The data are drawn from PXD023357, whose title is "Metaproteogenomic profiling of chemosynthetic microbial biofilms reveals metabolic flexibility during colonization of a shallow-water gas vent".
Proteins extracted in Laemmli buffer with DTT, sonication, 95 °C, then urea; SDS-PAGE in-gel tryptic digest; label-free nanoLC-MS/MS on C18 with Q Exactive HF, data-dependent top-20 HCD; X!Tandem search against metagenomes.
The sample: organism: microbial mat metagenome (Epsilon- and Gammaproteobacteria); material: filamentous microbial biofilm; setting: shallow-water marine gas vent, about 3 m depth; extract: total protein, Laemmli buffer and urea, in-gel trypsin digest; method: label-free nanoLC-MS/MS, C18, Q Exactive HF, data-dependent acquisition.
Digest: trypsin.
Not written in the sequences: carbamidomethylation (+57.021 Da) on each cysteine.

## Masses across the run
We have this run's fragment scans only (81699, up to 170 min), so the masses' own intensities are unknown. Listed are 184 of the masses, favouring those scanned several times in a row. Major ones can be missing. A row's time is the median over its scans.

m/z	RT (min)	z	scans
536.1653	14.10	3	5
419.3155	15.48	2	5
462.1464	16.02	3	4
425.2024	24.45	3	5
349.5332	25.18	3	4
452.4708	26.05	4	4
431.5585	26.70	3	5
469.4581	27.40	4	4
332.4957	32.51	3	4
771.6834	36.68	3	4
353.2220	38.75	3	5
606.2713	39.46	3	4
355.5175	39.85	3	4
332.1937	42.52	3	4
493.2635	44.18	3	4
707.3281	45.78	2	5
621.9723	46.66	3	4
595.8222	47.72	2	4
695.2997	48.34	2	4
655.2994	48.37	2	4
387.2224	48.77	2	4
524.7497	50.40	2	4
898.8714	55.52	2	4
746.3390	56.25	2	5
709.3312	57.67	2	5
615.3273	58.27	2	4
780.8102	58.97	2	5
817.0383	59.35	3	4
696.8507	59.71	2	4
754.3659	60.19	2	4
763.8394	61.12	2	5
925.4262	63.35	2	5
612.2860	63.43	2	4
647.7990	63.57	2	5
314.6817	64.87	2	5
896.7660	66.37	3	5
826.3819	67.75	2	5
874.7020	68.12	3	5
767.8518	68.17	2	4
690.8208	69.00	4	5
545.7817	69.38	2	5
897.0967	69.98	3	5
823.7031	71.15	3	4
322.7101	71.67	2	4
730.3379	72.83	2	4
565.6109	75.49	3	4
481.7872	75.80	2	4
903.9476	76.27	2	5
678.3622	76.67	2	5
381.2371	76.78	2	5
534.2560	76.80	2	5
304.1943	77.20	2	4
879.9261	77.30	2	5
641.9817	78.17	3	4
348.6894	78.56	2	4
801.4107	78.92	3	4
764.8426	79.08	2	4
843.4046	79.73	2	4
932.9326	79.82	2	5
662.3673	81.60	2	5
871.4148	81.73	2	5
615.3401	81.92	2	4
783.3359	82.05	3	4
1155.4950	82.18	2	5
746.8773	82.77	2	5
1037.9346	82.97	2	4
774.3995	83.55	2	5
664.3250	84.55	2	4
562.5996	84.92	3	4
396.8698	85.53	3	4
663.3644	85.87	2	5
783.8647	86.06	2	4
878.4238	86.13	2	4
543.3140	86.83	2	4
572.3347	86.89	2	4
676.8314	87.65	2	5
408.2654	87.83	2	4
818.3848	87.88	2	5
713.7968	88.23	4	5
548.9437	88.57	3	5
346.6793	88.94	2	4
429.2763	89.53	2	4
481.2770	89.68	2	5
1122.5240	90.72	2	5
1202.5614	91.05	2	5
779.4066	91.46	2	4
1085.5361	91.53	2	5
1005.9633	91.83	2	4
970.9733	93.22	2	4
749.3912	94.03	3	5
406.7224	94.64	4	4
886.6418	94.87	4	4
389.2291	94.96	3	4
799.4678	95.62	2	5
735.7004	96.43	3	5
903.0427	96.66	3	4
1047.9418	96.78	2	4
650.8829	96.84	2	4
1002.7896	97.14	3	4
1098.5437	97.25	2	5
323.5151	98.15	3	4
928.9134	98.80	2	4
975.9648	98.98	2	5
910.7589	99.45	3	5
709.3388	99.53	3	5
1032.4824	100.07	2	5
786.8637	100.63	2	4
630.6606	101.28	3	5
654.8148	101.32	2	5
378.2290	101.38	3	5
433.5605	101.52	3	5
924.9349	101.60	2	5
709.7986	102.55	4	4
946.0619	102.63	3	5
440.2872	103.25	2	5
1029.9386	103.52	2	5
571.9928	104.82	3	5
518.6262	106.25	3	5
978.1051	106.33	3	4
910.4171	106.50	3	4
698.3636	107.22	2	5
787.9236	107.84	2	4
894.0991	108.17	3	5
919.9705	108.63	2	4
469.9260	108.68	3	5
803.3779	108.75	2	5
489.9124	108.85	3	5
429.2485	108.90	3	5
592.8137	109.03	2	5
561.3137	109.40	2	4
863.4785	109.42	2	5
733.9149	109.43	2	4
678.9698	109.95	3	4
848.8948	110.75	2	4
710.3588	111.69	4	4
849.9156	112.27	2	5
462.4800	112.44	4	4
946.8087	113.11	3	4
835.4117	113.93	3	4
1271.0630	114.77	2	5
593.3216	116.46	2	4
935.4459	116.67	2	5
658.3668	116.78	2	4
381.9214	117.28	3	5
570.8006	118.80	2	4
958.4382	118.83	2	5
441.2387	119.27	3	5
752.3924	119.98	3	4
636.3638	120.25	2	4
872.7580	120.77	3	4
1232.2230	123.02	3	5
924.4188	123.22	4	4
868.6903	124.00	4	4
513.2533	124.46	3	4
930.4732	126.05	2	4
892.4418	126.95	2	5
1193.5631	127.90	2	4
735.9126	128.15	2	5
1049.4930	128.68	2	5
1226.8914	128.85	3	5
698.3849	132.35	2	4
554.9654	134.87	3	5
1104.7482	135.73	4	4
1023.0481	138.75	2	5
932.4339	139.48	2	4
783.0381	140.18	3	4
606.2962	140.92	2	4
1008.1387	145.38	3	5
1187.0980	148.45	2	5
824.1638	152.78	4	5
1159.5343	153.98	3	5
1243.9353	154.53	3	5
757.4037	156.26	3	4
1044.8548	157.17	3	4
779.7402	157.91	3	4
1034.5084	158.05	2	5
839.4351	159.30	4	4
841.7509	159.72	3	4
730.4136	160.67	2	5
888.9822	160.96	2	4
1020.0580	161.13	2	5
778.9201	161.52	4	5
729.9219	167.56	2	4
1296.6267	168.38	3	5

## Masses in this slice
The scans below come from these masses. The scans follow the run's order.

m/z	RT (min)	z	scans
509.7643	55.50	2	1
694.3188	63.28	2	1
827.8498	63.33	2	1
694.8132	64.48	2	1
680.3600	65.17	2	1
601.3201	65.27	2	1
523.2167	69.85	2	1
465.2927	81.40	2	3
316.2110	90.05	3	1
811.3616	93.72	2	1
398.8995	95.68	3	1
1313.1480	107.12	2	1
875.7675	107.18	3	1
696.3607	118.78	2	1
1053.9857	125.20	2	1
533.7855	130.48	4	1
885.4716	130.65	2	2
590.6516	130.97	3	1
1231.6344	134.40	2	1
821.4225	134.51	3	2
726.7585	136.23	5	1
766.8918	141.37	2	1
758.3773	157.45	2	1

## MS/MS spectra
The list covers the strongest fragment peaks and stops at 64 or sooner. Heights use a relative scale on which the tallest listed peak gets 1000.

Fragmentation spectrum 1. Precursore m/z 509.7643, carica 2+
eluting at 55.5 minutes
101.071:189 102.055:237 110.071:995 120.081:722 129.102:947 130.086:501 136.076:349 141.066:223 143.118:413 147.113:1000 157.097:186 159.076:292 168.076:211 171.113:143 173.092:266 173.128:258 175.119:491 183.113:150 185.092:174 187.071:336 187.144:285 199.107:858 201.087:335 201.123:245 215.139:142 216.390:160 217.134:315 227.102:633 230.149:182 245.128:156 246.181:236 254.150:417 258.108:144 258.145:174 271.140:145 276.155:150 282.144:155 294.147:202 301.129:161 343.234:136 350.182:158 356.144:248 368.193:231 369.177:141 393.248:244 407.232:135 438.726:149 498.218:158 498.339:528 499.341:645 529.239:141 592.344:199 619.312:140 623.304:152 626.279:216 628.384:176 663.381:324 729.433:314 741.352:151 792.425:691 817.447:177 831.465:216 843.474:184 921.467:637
Match: PEEAAQFVK (prob. 99%)
Ion assignments:
imm Q 101.07
imm E 102.06
imm F 120.08
y1-H2O 129.10
y1-NH3 130.09
y1 147.11
a2 199.11
b2 227.10
y2 246.18
internal-AAQ 271.14
b3 356.14
y3 393.25
b5 498.22
y5 592.34
b6 626.28
y6 663.38
y7 792.43
y8 921.47

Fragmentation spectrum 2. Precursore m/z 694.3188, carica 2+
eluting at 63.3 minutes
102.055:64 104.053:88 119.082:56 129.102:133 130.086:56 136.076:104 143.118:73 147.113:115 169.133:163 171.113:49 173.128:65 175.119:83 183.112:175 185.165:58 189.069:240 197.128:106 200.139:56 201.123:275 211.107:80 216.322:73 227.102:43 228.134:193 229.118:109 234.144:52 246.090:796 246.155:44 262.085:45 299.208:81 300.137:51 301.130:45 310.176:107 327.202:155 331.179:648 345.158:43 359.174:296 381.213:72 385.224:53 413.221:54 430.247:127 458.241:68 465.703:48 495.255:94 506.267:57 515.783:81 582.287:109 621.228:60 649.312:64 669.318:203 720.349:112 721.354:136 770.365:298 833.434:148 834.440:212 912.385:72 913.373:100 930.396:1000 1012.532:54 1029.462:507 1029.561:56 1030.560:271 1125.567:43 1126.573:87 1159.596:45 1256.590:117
Match: MGGLVCTSSNAYK (prob. 99%)
Ion assignments:
imm M 104.05
y1-H2O 129.10
y1-NH3 130.09
imm Y 136.08
internal-GL-CO 143.12
y1 147.11
internal-GL 171.11
b2 189.07
internal-GGL 228.13
b3 246.09
internal-CT 262.09
y2 310.18
internal-GGLV 327.20
a4 331.18
b4 359.17
y3 381.21
a5 430.25
b5 458.24
y8^2+ 465.70
y4 495.26
y5 582.29
y6 669.32
y7 770.37
y8-H2O 912.39
y8-NH3 913.37
y8 930.40
y9 1029.46
y12 1256.59

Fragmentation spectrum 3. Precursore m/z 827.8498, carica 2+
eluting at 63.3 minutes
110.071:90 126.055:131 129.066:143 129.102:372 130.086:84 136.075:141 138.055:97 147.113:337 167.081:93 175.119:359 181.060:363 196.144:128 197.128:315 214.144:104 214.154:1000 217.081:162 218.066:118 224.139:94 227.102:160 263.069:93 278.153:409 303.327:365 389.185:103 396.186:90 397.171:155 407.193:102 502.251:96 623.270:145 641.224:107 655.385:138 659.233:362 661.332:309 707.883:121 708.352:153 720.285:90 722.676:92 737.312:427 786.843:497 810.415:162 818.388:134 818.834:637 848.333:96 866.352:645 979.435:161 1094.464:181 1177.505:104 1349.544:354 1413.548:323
Match: no confident match

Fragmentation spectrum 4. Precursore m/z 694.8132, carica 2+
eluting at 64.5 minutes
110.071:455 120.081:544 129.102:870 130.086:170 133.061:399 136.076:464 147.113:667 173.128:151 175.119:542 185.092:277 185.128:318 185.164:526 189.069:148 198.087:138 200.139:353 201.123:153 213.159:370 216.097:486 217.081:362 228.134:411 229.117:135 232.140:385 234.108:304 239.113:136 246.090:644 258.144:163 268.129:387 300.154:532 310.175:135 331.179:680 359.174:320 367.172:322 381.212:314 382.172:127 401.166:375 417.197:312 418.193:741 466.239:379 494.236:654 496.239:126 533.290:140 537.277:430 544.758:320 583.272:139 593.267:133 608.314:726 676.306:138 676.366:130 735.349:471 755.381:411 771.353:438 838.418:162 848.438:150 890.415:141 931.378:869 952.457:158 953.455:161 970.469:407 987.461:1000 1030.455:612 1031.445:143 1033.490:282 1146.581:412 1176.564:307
Against scan 2, this peptide measures about 0.99 Da heavier. The peaks in common include that scan's b2, b3, b4, y1, y2 and y3. Moved by the same mass: scan 2's y4 to 496.24, y5 to 583.27, y7 to 771.35, y8 to 931.38, y9 to 1030.46.
Match: MGGLVCTSSN(+0.98)AYK (prob. 99%)
Ion assignments:
y1-H2O 129.10
y1-NH3 130.09
imm Y 136.08
y1 147.11
b2 189.07
internal-GGL 228.13
b3 246.09
y2 310.18
a4 331.18
b4 359.17
y3 381.21
y4 496.24
y5 583.27
y7 771.35
y8 931.38
y9 1030.46

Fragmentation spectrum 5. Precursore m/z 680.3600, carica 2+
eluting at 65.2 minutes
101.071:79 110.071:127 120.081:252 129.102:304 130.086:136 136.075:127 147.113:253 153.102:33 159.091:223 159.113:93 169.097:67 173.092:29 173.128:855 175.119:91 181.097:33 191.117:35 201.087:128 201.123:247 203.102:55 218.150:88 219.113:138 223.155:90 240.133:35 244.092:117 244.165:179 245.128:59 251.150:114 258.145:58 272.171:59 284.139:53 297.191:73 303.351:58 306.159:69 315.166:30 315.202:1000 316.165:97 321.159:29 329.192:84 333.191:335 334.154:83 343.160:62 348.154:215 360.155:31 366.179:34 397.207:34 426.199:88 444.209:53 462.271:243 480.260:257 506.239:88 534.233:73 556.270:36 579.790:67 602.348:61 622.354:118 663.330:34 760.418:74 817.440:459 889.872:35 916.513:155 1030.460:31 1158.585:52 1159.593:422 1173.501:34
Match: TVGGEVGSASSLAPK (prob. 99%)
Ion assignments:
y1-H2O 129.10
y1-NH3 130.09
y1 147.11
internal-AP 169.10
a2 173.13
b2 201.12
b3-H2O 240.13
internal-GGE 244.09
y2 244.17
b3 258.15
y3-H2O 297.19
b4 315.17
y3 315.20
internal-VGGE 343.16
b5-H2O 426.20
b5 444.21
y6 602.35
y8 760.42
y9 817.44
y10 916.51
y13 1159.59

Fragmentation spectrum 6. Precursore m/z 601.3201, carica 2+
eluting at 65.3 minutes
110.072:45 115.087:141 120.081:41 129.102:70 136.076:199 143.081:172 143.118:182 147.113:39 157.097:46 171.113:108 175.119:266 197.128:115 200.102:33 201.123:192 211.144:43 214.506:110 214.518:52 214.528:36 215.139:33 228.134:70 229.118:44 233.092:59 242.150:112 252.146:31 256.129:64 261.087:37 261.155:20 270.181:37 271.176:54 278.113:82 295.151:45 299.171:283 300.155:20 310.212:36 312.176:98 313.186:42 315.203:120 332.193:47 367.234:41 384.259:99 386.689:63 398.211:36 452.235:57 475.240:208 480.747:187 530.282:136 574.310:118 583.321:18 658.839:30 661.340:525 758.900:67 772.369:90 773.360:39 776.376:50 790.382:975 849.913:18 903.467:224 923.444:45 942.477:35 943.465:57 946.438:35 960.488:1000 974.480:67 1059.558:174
Match: unidentified

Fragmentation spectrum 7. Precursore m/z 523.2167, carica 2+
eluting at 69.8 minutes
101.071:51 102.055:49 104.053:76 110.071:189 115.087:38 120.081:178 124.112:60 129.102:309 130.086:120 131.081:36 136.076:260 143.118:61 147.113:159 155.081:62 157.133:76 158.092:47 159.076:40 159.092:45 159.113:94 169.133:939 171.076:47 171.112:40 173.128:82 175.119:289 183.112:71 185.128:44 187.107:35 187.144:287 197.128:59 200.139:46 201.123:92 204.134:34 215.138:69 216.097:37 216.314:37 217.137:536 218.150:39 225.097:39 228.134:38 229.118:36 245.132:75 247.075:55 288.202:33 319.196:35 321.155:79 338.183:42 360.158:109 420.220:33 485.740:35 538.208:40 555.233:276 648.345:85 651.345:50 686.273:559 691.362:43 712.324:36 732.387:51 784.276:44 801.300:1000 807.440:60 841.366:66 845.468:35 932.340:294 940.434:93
Match: LMDMGCYR (prob. 99%)
Ion assignments:
imm M 104.05
imm Y 136.08
y1-NH3 158.09
y1 175.12
a2 217.14
b2 245.13
internal-MD 247.08
y2-NH3 321.16
y2 338.18
b3 360.16
y4-NH3 538.21
y4 555.23
y5 686.27
y6-NH3 784.28
y6 801.30
y7 932.34

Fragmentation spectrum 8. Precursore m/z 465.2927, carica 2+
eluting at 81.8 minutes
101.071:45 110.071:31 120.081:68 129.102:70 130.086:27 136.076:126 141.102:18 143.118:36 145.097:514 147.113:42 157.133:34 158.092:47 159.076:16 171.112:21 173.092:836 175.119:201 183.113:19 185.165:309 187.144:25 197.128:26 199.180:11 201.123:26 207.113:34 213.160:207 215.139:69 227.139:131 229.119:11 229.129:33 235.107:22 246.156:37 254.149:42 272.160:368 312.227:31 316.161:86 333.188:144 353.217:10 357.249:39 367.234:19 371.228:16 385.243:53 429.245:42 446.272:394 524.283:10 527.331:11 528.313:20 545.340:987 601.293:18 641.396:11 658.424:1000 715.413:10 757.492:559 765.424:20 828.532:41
Match: TAVIVLSAR (prob. 99%)
Ion assignments:
internal-AV-CO 143.12
a2 145.10
y1-NH3 158.09
internal-SA 159.08
internal-AV 171.11
b2 173.09
y1 175.12
internal-LS-H2O 183.11
internal-VI-CO 185.17
internal-LS 201.12
internal-VI 213.16
y2-NH3 229.13
y2 246.16
b3-H2O 254.15
b3 272.16
internal-VIV 312.23
y3-NH3 316.16
y3 333.19
a4 357.25
b4-H2O 367.23
internal-VLSA 371.23
b4 385.24
y4-NH3 429.25
y4 446.27
y5-H2O 527.33
y5-NH3 528.31
y5 545.34
y6-NH3 641.40
y6 658.42
y7 757.49
y8 828.53

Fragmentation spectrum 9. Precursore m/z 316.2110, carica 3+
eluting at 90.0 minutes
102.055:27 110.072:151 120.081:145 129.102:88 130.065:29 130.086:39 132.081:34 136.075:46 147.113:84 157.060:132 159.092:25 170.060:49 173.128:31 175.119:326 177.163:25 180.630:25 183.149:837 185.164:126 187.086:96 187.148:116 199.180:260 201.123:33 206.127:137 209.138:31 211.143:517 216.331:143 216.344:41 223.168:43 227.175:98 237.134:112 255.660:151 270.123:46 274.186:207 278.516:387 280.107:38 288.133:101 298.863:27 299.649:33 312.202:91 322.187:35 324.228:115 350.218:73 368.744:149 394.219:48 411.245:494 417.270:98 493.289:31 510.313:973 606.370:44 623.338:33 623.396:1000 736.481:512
Match: LPLIVHVR (prob. 99%)
Ion assignments:
imm H 110.07
y1 175.12
a2 183.15
internal-LI-CO 199.18
y3^2+ 206.13
internal-VH-CO 209.14
b2 211.14
internal-LI 227.18
internal-VH 237.13
y4^2+ 255.66
y2 274.19
y7^3+ 278.52
y5^2+ 312.20
b3 324.23
internal-IVH 350.22
y6^2+ 368.74
y3-NH3 394.22
y3 411.25
y7^2+ 417.27
y4-NH3 493.29
y4 510.31
y5-NH3 606.37
y5 623.40
y6 736.48

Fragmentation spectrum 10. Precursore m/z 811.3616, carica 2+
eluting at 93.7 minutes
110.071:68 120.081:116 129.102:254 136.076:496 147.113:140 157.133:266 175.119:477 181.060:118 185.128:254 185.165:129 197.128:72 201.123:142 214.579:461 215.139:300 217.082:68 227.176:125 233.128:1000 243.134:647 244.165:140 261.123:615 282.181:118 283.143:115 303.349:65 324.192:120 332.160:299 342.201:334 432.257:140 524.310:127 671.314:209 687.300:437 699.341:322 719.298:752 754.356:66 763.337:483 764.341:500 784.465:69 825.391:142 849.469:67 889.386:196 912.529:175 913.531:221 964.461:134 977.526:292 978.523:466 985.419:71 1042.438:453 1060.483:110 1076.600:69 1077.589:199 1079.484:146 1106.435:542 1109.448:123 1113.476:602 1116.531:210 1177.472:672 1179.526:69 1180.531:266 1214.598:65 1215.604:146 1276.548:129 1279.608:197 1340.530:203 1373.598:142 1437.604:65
Match: LAPYAGCAM(+15.99)GEYFR (prob. 90%) or IAPYAGCAM(+15.99)GEYFR (prob. 5%)
Ion assignments, taking the likeliest candidate:
imm F 120.08
imm Y 136.08
a2 157.13
y1 175.12
b2 185.13
b3 282.18
internal-APY 332.16
y5 671.31
y12-CH4SO^2+ 687.30
y12^2+ 719.30
y6-CH4SO 754.36
y7-CH4SO 825.39
y7 889.39
y8-CH4SO 985.42
y9-CH4SO 1042.44
y9 1106.44
y10-CH4SO 1113.48
y10 1177.47
y11-CH4SO 1276.55
y11 1340.53
y12-CH4SO 1373.60

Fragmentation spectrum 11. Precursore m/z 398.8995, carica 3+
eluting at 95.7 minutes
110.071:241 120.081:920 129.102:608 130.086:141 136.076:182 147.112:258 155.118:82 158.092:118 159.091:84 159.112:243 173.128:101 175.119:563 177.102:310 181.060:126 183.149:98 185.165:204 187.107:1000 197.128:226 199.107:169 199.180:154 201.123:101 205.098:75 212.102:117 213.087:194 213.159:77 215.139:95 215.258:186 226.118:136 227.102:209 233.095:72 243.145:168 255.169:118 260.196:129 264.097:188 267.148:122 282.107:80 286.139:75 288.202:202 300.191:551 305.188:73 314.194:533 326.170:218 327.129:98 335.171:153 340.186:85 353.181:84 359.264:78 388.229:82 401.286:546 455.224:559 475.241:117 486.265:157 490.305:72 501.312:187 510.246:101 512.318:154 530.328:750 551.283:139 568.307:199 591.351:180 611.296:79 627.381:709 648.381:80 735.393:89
Match: KNPDIPELLR (prob. 99%)
Ion assignments:
y1-NH3 158.09
y1 175.12
b2-NH3 226.12
b2 243.15
y2 288.20
y5-H2O^2+ 305.19
y5^2+ 314.19
internal-PDI 326.17
internal-NPD 327.13
internal-IPE 340.19
y3 401.29
b4 455.22
y4-H2O 512.32
y4 530.33
b5-NH3 551.28
b5 568.31
y5 627.38

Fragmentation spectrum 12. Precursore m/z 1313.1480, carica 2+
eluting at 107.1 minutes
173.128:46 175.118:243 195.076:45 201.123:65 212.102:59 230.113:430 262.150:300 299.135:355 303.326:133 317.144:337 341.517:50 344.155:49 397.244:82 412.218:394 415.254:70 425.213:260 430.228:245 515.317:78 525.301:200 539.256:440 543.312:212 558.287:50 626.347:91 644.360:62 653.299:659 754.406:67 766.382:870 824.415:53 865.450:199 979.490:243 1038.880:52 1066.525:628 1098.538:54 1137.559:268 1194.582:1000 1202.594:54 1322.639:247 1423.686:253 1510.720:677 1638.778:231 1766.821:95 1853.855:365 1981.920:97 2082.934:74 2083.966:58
Match: TQSILTQSQQSTQGASNVLNNYSR (prob. 99%)
Ion assignments:
internal-SI-CO 173.13
y1 175.12
internal-SI 201.12
b2-H2O 212.10
b2 230.11
y2 262.15
b3-H2O 299.14
b3 317.14
internal-QSQ 344.16
b4-H2O 412.22
internal-SILT 415.25
y3 425.21
b4 430.23
a5 515.32
b5-H2O 525.30
y4 539.26
b5 543.31
b6-H2O 626.35
b6 644.36
y5 653.30
b7-H2O 754.41
y6 766.38
y7 865.45
y8 979.49
y9 1066.53
y20^2+ 1098.54
y10 1137.56
y11 1194.58
b11 1202.59
y12 1322.64
y13 1423.69
y14 1510.72
y15 1638.78
y16 1766.82
y17 1853.86
y18 1981.92

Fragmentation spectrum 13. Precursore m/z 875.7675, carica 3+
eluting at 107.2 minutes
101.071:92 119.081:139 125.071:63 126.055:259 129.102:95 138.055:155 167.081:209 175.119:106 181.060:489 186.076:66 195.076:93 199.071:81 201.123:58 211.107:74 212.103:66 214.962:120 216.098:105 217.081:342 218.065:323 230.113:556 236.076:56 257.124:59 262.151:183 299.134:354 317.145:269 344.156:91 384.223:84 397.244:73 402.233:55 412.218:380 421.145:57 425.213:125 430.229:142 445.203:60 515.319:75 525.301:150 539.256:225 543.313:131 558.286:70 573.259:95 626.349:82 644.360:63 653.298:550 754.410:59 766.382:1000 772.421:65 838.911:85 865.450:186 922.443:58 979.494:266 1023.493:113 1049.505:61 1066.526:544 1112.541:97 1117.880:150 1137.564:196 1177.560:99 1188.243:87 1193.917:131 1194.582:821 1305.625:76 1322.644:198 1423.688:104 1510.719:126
Same neutral mass as scan 12, at another charge and at about the same time. Recurring here: scan 12's y7, y8, y9, y10, y11, y12, y13 and y14.
Match: TQSILTQSQQSTQGASNVLNNYSR (prob. 99%)
Ion assignments:
imm Q 101.07
y1 175.12
internal-SI 201.12
b2-H2O 212.10
internal-QS 216.10
b2 230.11
internal-QQ 257.12
y2 262.15
b3-H2O 299.13
b3 317.15
internal-QSQ 344.16
a4 402.23
b4-H2O 412.22
y3 425.21
b4 430.23
internal-TQSQ 445.20
a5 515.32
b5-H2O 525.30
y4 539.26
b5 543.31
b6-H2O 626.35
b6 644.36
y5 653.30
b7-H2O 754.41
y6 766.38
b7 772.42
y7 865.45
y8 979.49
y9-NH3 1049.51
y9 1066.53
y10 1137.56
y11-NH3 1177.56
y11 1194.58
y12-NH3 1305.63
y12 1322.64
y13 1423.69
y14 1510.72

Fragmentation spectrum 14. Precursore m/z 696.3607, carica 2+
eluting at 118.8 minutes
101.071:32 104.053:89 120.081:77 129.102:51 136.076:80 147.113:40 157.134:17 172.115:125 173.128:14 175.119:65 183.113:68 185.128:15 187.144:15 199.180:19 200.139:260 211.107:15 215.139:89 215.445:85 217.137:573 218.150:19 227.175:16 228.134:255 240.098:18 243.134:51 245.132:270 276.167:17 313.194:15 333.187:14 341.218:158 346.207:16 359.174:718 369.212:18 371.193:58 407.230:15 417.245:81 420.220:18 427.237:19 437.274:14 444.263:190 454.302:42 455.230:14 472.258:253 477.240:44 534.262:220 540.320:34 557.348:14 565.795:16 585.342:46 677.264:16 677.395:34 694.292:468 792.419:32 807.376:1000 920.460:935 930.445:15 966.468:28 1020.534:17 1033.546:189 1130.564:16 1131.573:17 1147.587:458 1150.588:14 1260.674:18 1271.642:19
Match: MINIILCGGSGTR (prob. 99%)
Ion assignments:
imm M 104.05
y1 175.12
internal-II-CO 199.18
internal-IN-CO 200.14
a2 217.14
internal-II 227.18
internal-IN 228.13
b2 245.13
y2 276.17
y3 333.19
internal-INI 341.22
b3 359.17
y4 420.22
a4 444.26
internal-INII 454.30
b4-NH3 455.23
b4 472.26
y5 477.24
y6 534.26
a5 557.35
b5 585.34
y7-NH3 677.26
y7 694.29
y8 807.38
y9 920.46
y10 1033.55
y11-NH3 1130.56
y11-NH3 iso1 1131.57
y11 1147.59
y12 1260.67

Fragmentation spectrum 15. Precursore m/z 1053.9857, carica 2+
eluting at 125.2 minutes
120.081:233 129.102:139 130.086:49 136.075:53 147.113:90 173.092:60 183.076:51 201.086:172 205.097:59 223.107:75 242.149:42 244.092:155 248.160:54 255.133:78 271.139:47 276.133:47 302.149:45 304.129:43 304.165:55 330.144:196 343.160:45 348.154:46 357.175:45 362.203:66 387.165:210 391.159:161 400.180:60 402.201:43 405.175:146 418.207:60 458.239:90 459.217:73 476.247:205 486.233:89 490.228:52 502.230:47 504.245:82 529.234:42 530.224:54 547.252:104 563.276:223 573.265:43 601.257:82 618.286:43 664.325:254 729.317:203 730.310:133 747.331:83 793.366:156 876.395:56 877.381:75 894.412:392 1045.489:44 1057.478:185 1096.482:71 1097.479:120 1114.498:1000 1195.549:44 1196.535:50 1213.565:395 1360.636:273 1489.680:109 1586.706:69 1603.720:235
Match: EAFGVNEFVGYTETSNNTK (prob. 99%)
Ion assignments:
imm F 120.08
y1-H2O 129.10
y1-NH3 130.09
imm Y 136.08
y1 147.11
a2 173.09
b2-H2O 183.08
b2 201.09
internal-FG 205.10
internal-NE 244.09
y2 248.16
internal-GVN 271.14
internal-AFG 276.13
internal-FGV 304.17
b3-H2O 330.14
internal-VNE 343.16
b3 348.15
y3 362.20
b4-H2O 387.17
internal-NEF 391.16
internal-GVNE 400.18
b4 405.18
internal-FGVN 418.21
y4-H2O 458.24
y4-NH3 459.22
y4 476.25
b5-H2O 486.23
internal-VNEF 490.23
b5 504.25
y5 563.28
b6-NH3 601.26
b6 618.29
y6 664.33
b7-H2O 729.32
b7-NH3 730.31
b7 747.33
y7 793.37
b8-H2O 876.40
y9 1057.48
y10-H2O 1096.48
y10-NH3 1097.48
y10 1114.50
b11-H2O 1195.55
y12 1360.64
y13 1489.68
y14-NH3 1586.71
y14 1603.72

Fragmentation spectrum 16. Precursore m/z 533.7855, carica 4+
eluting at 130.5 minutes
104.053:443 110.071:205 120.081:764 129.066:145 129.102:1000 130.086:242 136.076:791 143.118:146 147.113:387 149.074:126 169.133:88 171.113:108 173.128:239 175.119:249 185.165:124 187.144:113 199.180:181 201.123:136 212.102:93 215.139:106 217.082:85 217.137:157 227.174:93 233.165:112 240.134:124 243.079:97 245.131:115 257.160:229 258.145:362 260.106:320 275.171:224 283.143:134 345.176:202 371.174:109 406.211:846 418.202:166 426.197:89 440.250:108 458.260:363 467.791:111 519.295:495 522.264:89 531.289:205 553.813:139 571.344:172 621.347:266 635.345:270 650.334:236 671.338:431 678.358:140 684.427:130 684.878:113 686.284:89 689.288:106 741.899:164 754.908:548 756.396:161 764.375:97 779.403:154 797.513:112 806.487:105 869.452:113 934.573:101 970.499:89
Match: TDKIILIHN(+0.98)GYVNMIMQK (prob. 95%)
Ion assignments:
imm M 104.05
imm H 110.07
y1-H2O 129.10
y1-NH3 130.09
imm Y 136.08
y1 147.11
internal-II-CO 199.18
b2 217.08
internal-MI-CO 217.14
internal-II 227.17
internal-MI 245.13
y2-H2O 257.16
y2-NH3 258.15
internal-MQ 260.11
y2 275.17
b3 345.18
y3 406.21
b4-H2O 440.25
b4 458.26
b8^2+ 467.79
y4 519.30
b10^2+ 553.81
b5 571.34
b11^2+ 635.35
y5 650.33
b6 684.43
b12^2+ 684.88
b13^2+ 741.90
y6 764.38
b7 797.51
b8 934.57

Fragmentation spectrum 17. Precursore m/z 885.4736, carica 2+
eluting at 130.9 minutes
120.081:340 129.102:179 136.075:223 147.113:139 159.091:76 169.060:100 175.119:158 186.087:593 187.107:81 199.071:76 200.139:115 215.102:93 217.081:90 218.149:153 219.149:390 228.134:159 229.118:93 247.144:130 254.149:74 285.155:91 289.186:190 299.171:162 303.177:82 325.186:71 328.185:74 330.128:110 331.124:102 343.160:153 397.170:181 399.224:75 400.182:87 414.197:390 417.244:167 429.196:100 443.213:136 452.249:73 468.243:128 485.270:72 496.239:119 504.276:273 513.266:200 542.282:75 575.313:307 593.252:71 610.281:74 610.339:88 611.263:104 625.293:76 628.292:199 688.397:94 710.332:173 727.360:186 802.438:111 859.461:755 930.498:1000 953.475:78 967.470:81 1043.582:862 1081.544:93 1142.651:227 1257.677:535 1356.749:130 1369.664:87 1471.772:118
Match: ANLDVDVIAGNIASGAAAK (prob. 99%)
Ion assignments:
y1-H2O 129.10
y1 147.11
b2-NH3 169.06
b2 186.09
internal-DV-CO 187.11
y2-H2O 200.14
internal-DV 215.10
y2 218.15
internal-NL 228.13
internal-LD 229.12
internal-GNI 285.16
y3 289.19
b3 299.17
internal-LDV 328.19
internal-DVD 330.13
internal-NLD 343.16
b4-NH3 397.17
internal-DVIA 399.22
b4 414.20
y5 417.24
internal-DVDV 429.20
internal-LDVD 443.21
a5 485.27
b5-NH3 496.24
y6 504.28
b5 513.27
y7 575.31
b6-H2O 610.28
b6-NH3 611.26
b6 628.29
y8 688.40
b7-NH3 710.33
b7 727.36
y9 802.44
y10 859.46
y11 930.50
y12 1043.58
y13 1142.65
y14 1257.68
y15 1356.75
y16 1471.77

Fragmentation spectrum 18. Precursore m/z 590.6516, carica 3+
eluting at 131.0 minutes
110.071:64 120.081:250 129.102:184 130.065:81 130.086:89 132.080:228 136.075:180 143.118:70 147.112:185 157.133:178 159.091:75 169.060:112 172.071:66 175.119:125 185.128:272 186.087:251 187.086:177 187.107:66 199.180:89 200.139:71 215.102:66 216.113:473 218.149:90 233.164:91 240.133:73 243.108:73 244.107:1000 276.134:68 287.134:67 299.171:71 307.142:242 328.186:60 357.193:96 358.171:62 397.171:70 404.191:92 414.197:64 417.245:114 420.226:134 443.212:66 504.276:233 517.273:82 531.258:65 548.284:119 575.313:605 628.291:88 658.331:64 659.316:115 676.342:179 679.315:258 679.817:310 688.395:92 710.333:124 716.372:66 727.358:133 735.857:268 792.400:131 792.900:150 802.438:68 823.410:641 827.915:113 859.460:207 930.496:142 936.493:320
The same neutral mass as scan 17, in a different charge state and at about the same time. Recurring here: scan 17's y2, y5, y6, y7, y8, y9, y10 and y11.
Match: ANLDVDVIAGNIASGAAAK (prob. 99%)
Ion assignments:
y1-H2O 129.10
y1-NH3 130.09
y1 147.11
b2-NH3 169.06
b2 186.09
y2-H2O 200.14
y2 218.15
internal-AGN 243.11
internal-ASGA 287.13
b3 299.17
internal-LDV 328.19
b4-NH3 397.17
b4 414.20
y5 417.25
internal-LDVD 443.21
y6 504.28
y7 575.31
b6 628.29
y8 688.40
b7-NH3 710.33
b7 727.36
y9 802.44
b8-NH3 823.41
y10 859.46
y11 930.50

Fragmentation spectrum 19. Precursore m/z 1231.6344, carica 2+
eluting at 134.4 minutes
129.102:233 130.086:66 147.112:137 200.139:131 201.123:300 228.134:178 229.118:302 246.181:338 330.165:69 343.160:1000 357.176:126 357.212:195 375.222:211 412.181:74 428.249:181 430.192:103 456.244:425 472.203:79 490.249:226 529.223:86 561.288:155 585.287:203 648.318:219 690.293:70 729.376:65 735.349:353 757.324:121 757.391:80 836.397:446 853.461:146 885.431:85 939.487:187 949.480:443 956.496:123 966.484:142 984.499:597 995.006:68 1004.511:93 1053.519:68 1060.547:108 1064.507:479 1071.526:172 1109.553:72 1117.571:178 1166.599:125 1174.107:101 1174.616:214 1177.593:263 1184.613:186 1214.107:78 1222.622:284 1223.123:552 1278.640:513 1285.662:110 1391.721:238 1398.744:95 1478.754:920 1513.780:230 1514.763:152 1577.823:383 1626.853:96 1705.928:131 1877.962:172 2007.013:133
Match: unassigned

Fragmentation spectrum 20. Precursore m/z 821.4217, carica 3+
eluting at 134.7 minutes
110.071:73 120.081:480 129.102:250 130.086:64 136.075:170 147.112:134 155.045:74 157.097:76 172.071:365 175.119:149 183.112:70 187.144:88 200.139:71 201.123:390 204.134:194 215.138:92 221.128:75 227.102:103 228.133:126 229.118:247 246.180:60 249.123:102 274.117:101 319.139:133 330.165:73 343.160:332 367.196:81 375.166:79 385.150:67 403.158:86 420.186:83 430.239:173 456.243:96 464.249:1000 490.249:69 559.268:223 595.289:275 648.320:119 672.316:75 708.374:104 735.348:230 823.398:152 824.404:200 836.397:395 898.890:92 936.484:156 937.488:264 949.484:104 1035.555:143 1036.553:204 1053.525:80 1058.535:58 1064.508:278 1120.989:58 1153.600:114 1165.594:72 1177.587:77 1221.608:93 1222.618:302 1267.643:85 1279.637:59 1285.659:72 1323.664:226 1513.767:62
Match: no reliable match

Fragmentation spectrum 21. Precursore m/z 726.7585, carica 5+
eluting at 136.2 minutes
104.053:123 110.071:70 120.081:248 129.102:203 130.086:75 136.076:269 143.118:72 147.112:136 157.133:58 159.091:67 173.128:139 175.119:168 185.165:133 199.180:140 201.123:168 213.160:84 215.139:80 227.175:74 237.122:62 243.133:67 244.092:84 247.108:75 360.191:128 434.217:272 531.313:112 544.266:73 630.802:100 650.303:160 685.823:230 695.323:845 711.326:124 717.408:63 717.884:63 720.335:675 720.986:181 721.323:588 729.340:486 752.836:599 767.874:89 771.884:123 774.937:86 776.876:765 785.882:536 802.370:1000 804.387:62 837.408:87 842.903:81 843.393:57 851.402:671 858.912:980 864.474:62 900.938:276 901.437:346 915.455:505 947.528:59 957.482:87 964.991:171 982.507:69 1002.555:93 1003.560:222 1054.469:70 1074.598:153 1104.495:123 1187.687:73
Match: ELAHGITHNNPDASLMVLLVDERPEEVTDMQR (prob. 99%)
Ion assignments:
imm M 104.05
imm H 110.07
internal-SL-CO 173.13
y1 175.12
internal-VL-CO 185.17
internal-LL-CO 199.18
internal-SL 201.12
internal-VL 213.16
a2 215.14
internal-LL 227.18
b2 243.13
y3 434.22
b10^2+ 544.27
y10^2+ 630.80
b13^2+ 685.82
y11^2+ 695.32
b14-H2O^2+ 720.34
b14^2+ 729.34
y12^2+ 752.84
b15-H2O^2+ 776.88
b15^2+ 785.88
y13^2+ 802.37
b16^2+ 851.40
y14^2+ 858.91
b17^2+ 900.94
b17^2+ iso1 901.44
y15^2+ 915.46
b18^2+ 957.48
y16^2+ 964.99
y9 1104.50

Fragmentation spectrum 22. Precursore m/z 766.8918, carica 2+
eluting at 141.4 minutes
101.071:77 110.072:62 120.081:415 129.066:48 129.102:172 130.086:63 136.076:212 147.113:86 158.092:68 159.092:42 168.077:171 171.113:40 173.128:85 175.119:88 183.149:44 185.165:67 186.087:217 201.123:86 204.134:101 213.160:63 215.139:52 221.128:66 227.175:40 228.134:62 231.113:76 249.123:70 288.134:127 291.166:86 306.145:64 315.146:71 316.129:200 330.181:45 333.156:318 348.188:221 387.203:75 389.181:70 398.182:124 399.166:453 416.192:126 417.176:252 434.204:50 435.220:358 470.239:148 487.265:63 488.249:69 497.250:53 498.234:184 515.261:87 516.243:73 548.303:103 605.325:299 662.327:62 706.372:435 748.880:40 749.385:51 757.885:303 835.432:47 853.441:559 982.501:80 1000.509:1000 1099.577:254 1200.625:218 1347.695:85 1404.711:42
Match: QGFTVFFTGLSGSGK (prob. 99%)
Ion assignments:
a1 101.07
imm F 120.08
y1-H2O 129.10
y1-NH3 130.09
y1 147.11
a2 158.09
b2-H2O 168.08
internal-GL 171.11
internal-TV-CO 173.13
b2 186.09
internal-TV 201.12
y2 204.13
internal-FT-CO 221.13
internal-FT-H2O 231.11
internal-FT 249.12
internal-GFT-H2O 288.13
y3 291.17
internal-GFT 306.15
b3-H2O 315.15
b3-NH3 316.13
b3 333.16
y4 348.19
b4-H2O 416.19
b4-NH3 417.18
b4 434.20
y5 435.22
b5-H2O 515.26
b5-NH3 516.24
y6 548.30
y7 605.33
b6-H2O 662.33
y8 706.37
p-H2O^2+ 757.89
y9-H2O 835.43
y9 853.44
y10-H2O 982.50
y10 1000.51
y11 1099.58
y12 1200.63
y13 1347.70
y14 1404.71

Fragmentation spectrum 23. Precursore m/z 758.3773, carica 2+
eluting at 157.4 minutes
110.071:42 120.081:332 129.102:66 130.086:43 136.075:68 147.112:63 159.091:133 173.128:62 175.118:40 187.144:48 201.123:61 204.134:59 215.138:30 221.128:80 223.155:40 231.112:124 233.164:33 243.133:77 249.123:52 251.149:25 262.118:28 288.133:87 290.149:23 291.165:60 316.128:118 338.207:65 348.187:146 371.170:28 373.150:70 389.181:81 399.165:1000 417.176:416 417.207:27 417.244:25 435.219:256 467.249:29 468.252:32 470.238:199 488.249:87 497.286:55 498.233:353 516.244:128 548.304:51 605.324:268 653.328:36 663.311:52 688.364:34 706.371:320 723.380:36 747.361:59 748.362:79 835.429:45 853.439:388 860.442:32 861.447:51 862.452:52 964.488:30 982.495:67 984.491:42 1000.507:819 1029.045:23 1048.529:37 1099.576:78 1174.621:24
Against scan 22, the neutral mass is about 17.03 Da lighter. Recurring here: that scan's y4, y5, y6, y7, y8, y9, y10 and y11. Shifted by that mass: that scan's b3 to 316.13, b4 to 417.18.
Match: (-17.03)-QGFTVFFTGLSGSGK (prob. 99%)
Ion assignments:
imm F 120.08
y1-H2O 129.10
y1-NH3 130.09
y1 147.11
internal-TV-CO 173.13
internal-TV 201.12
y2 204.13
internal-FT-CO 221.13
internal-FT-H2O 231.11
internal-FT 249.12
a3 288.13
y3 291.17
b3 316.13
y4 348.19
a4 389.18
b4-H2O 399.17
b4 417.18
y5-H2O 417.21
y5 435.22
a5 488.25
b5-H2O 498.23
b5 516.24
y6 548.30
y7 605.32
b6 663.31
y8-H2O 688.36
y8 706.37
y9-H2O 835.43
y9 853.44
y10-H2O 982.50
y10 1000.51
y11 1099.58

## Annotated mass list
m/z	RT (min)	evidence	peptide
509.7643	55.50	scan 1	PEEAAQFVK
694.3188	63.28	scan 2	MGGLVCTSSNAYK
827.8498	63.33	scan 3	not assigned
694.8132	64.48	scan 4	MGGLVCTSSN(+0.98)AYK
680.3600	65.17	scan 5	TVGGEVGSASSLAPK
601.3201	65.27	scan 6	not assigned
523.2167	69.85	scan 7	LMDMGCYR
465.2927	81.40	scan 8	TAVIVLSAR
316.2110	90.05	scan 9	LPLIVHVR
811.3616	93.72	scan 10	LAPYAGCAM(+15.99)GEYFR
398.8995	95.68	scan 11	KNPDIPELLR
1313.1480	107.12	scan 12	TQSILTQSQQSTQGASNVLNNYSR
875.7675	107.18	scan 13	TQSILTQSQQSTQGASNVLNNYSR
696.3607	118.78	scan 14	MINIILCGGSGTR
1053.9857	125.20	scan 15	EAFGVNEFVGYTETSNNTK
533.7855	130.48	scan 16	TDKIILIHN(+0.98)GYVNMIMQK
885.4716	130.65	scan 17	ANLDVDVIAGNIASGAAAK
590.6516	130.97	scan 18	ANLDVDVIAGNIASGAAAK
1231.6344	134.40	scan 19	not assigned
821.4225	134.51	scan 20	not assigned
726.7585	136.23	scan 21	ELAHGITHNNPDASLMVLLVDERPEEVTDMQR
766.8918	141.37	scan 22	QGFTVFFTGLSGSGK
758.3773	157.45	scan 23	(-17.03)-QGFTVFFTGLSGSGK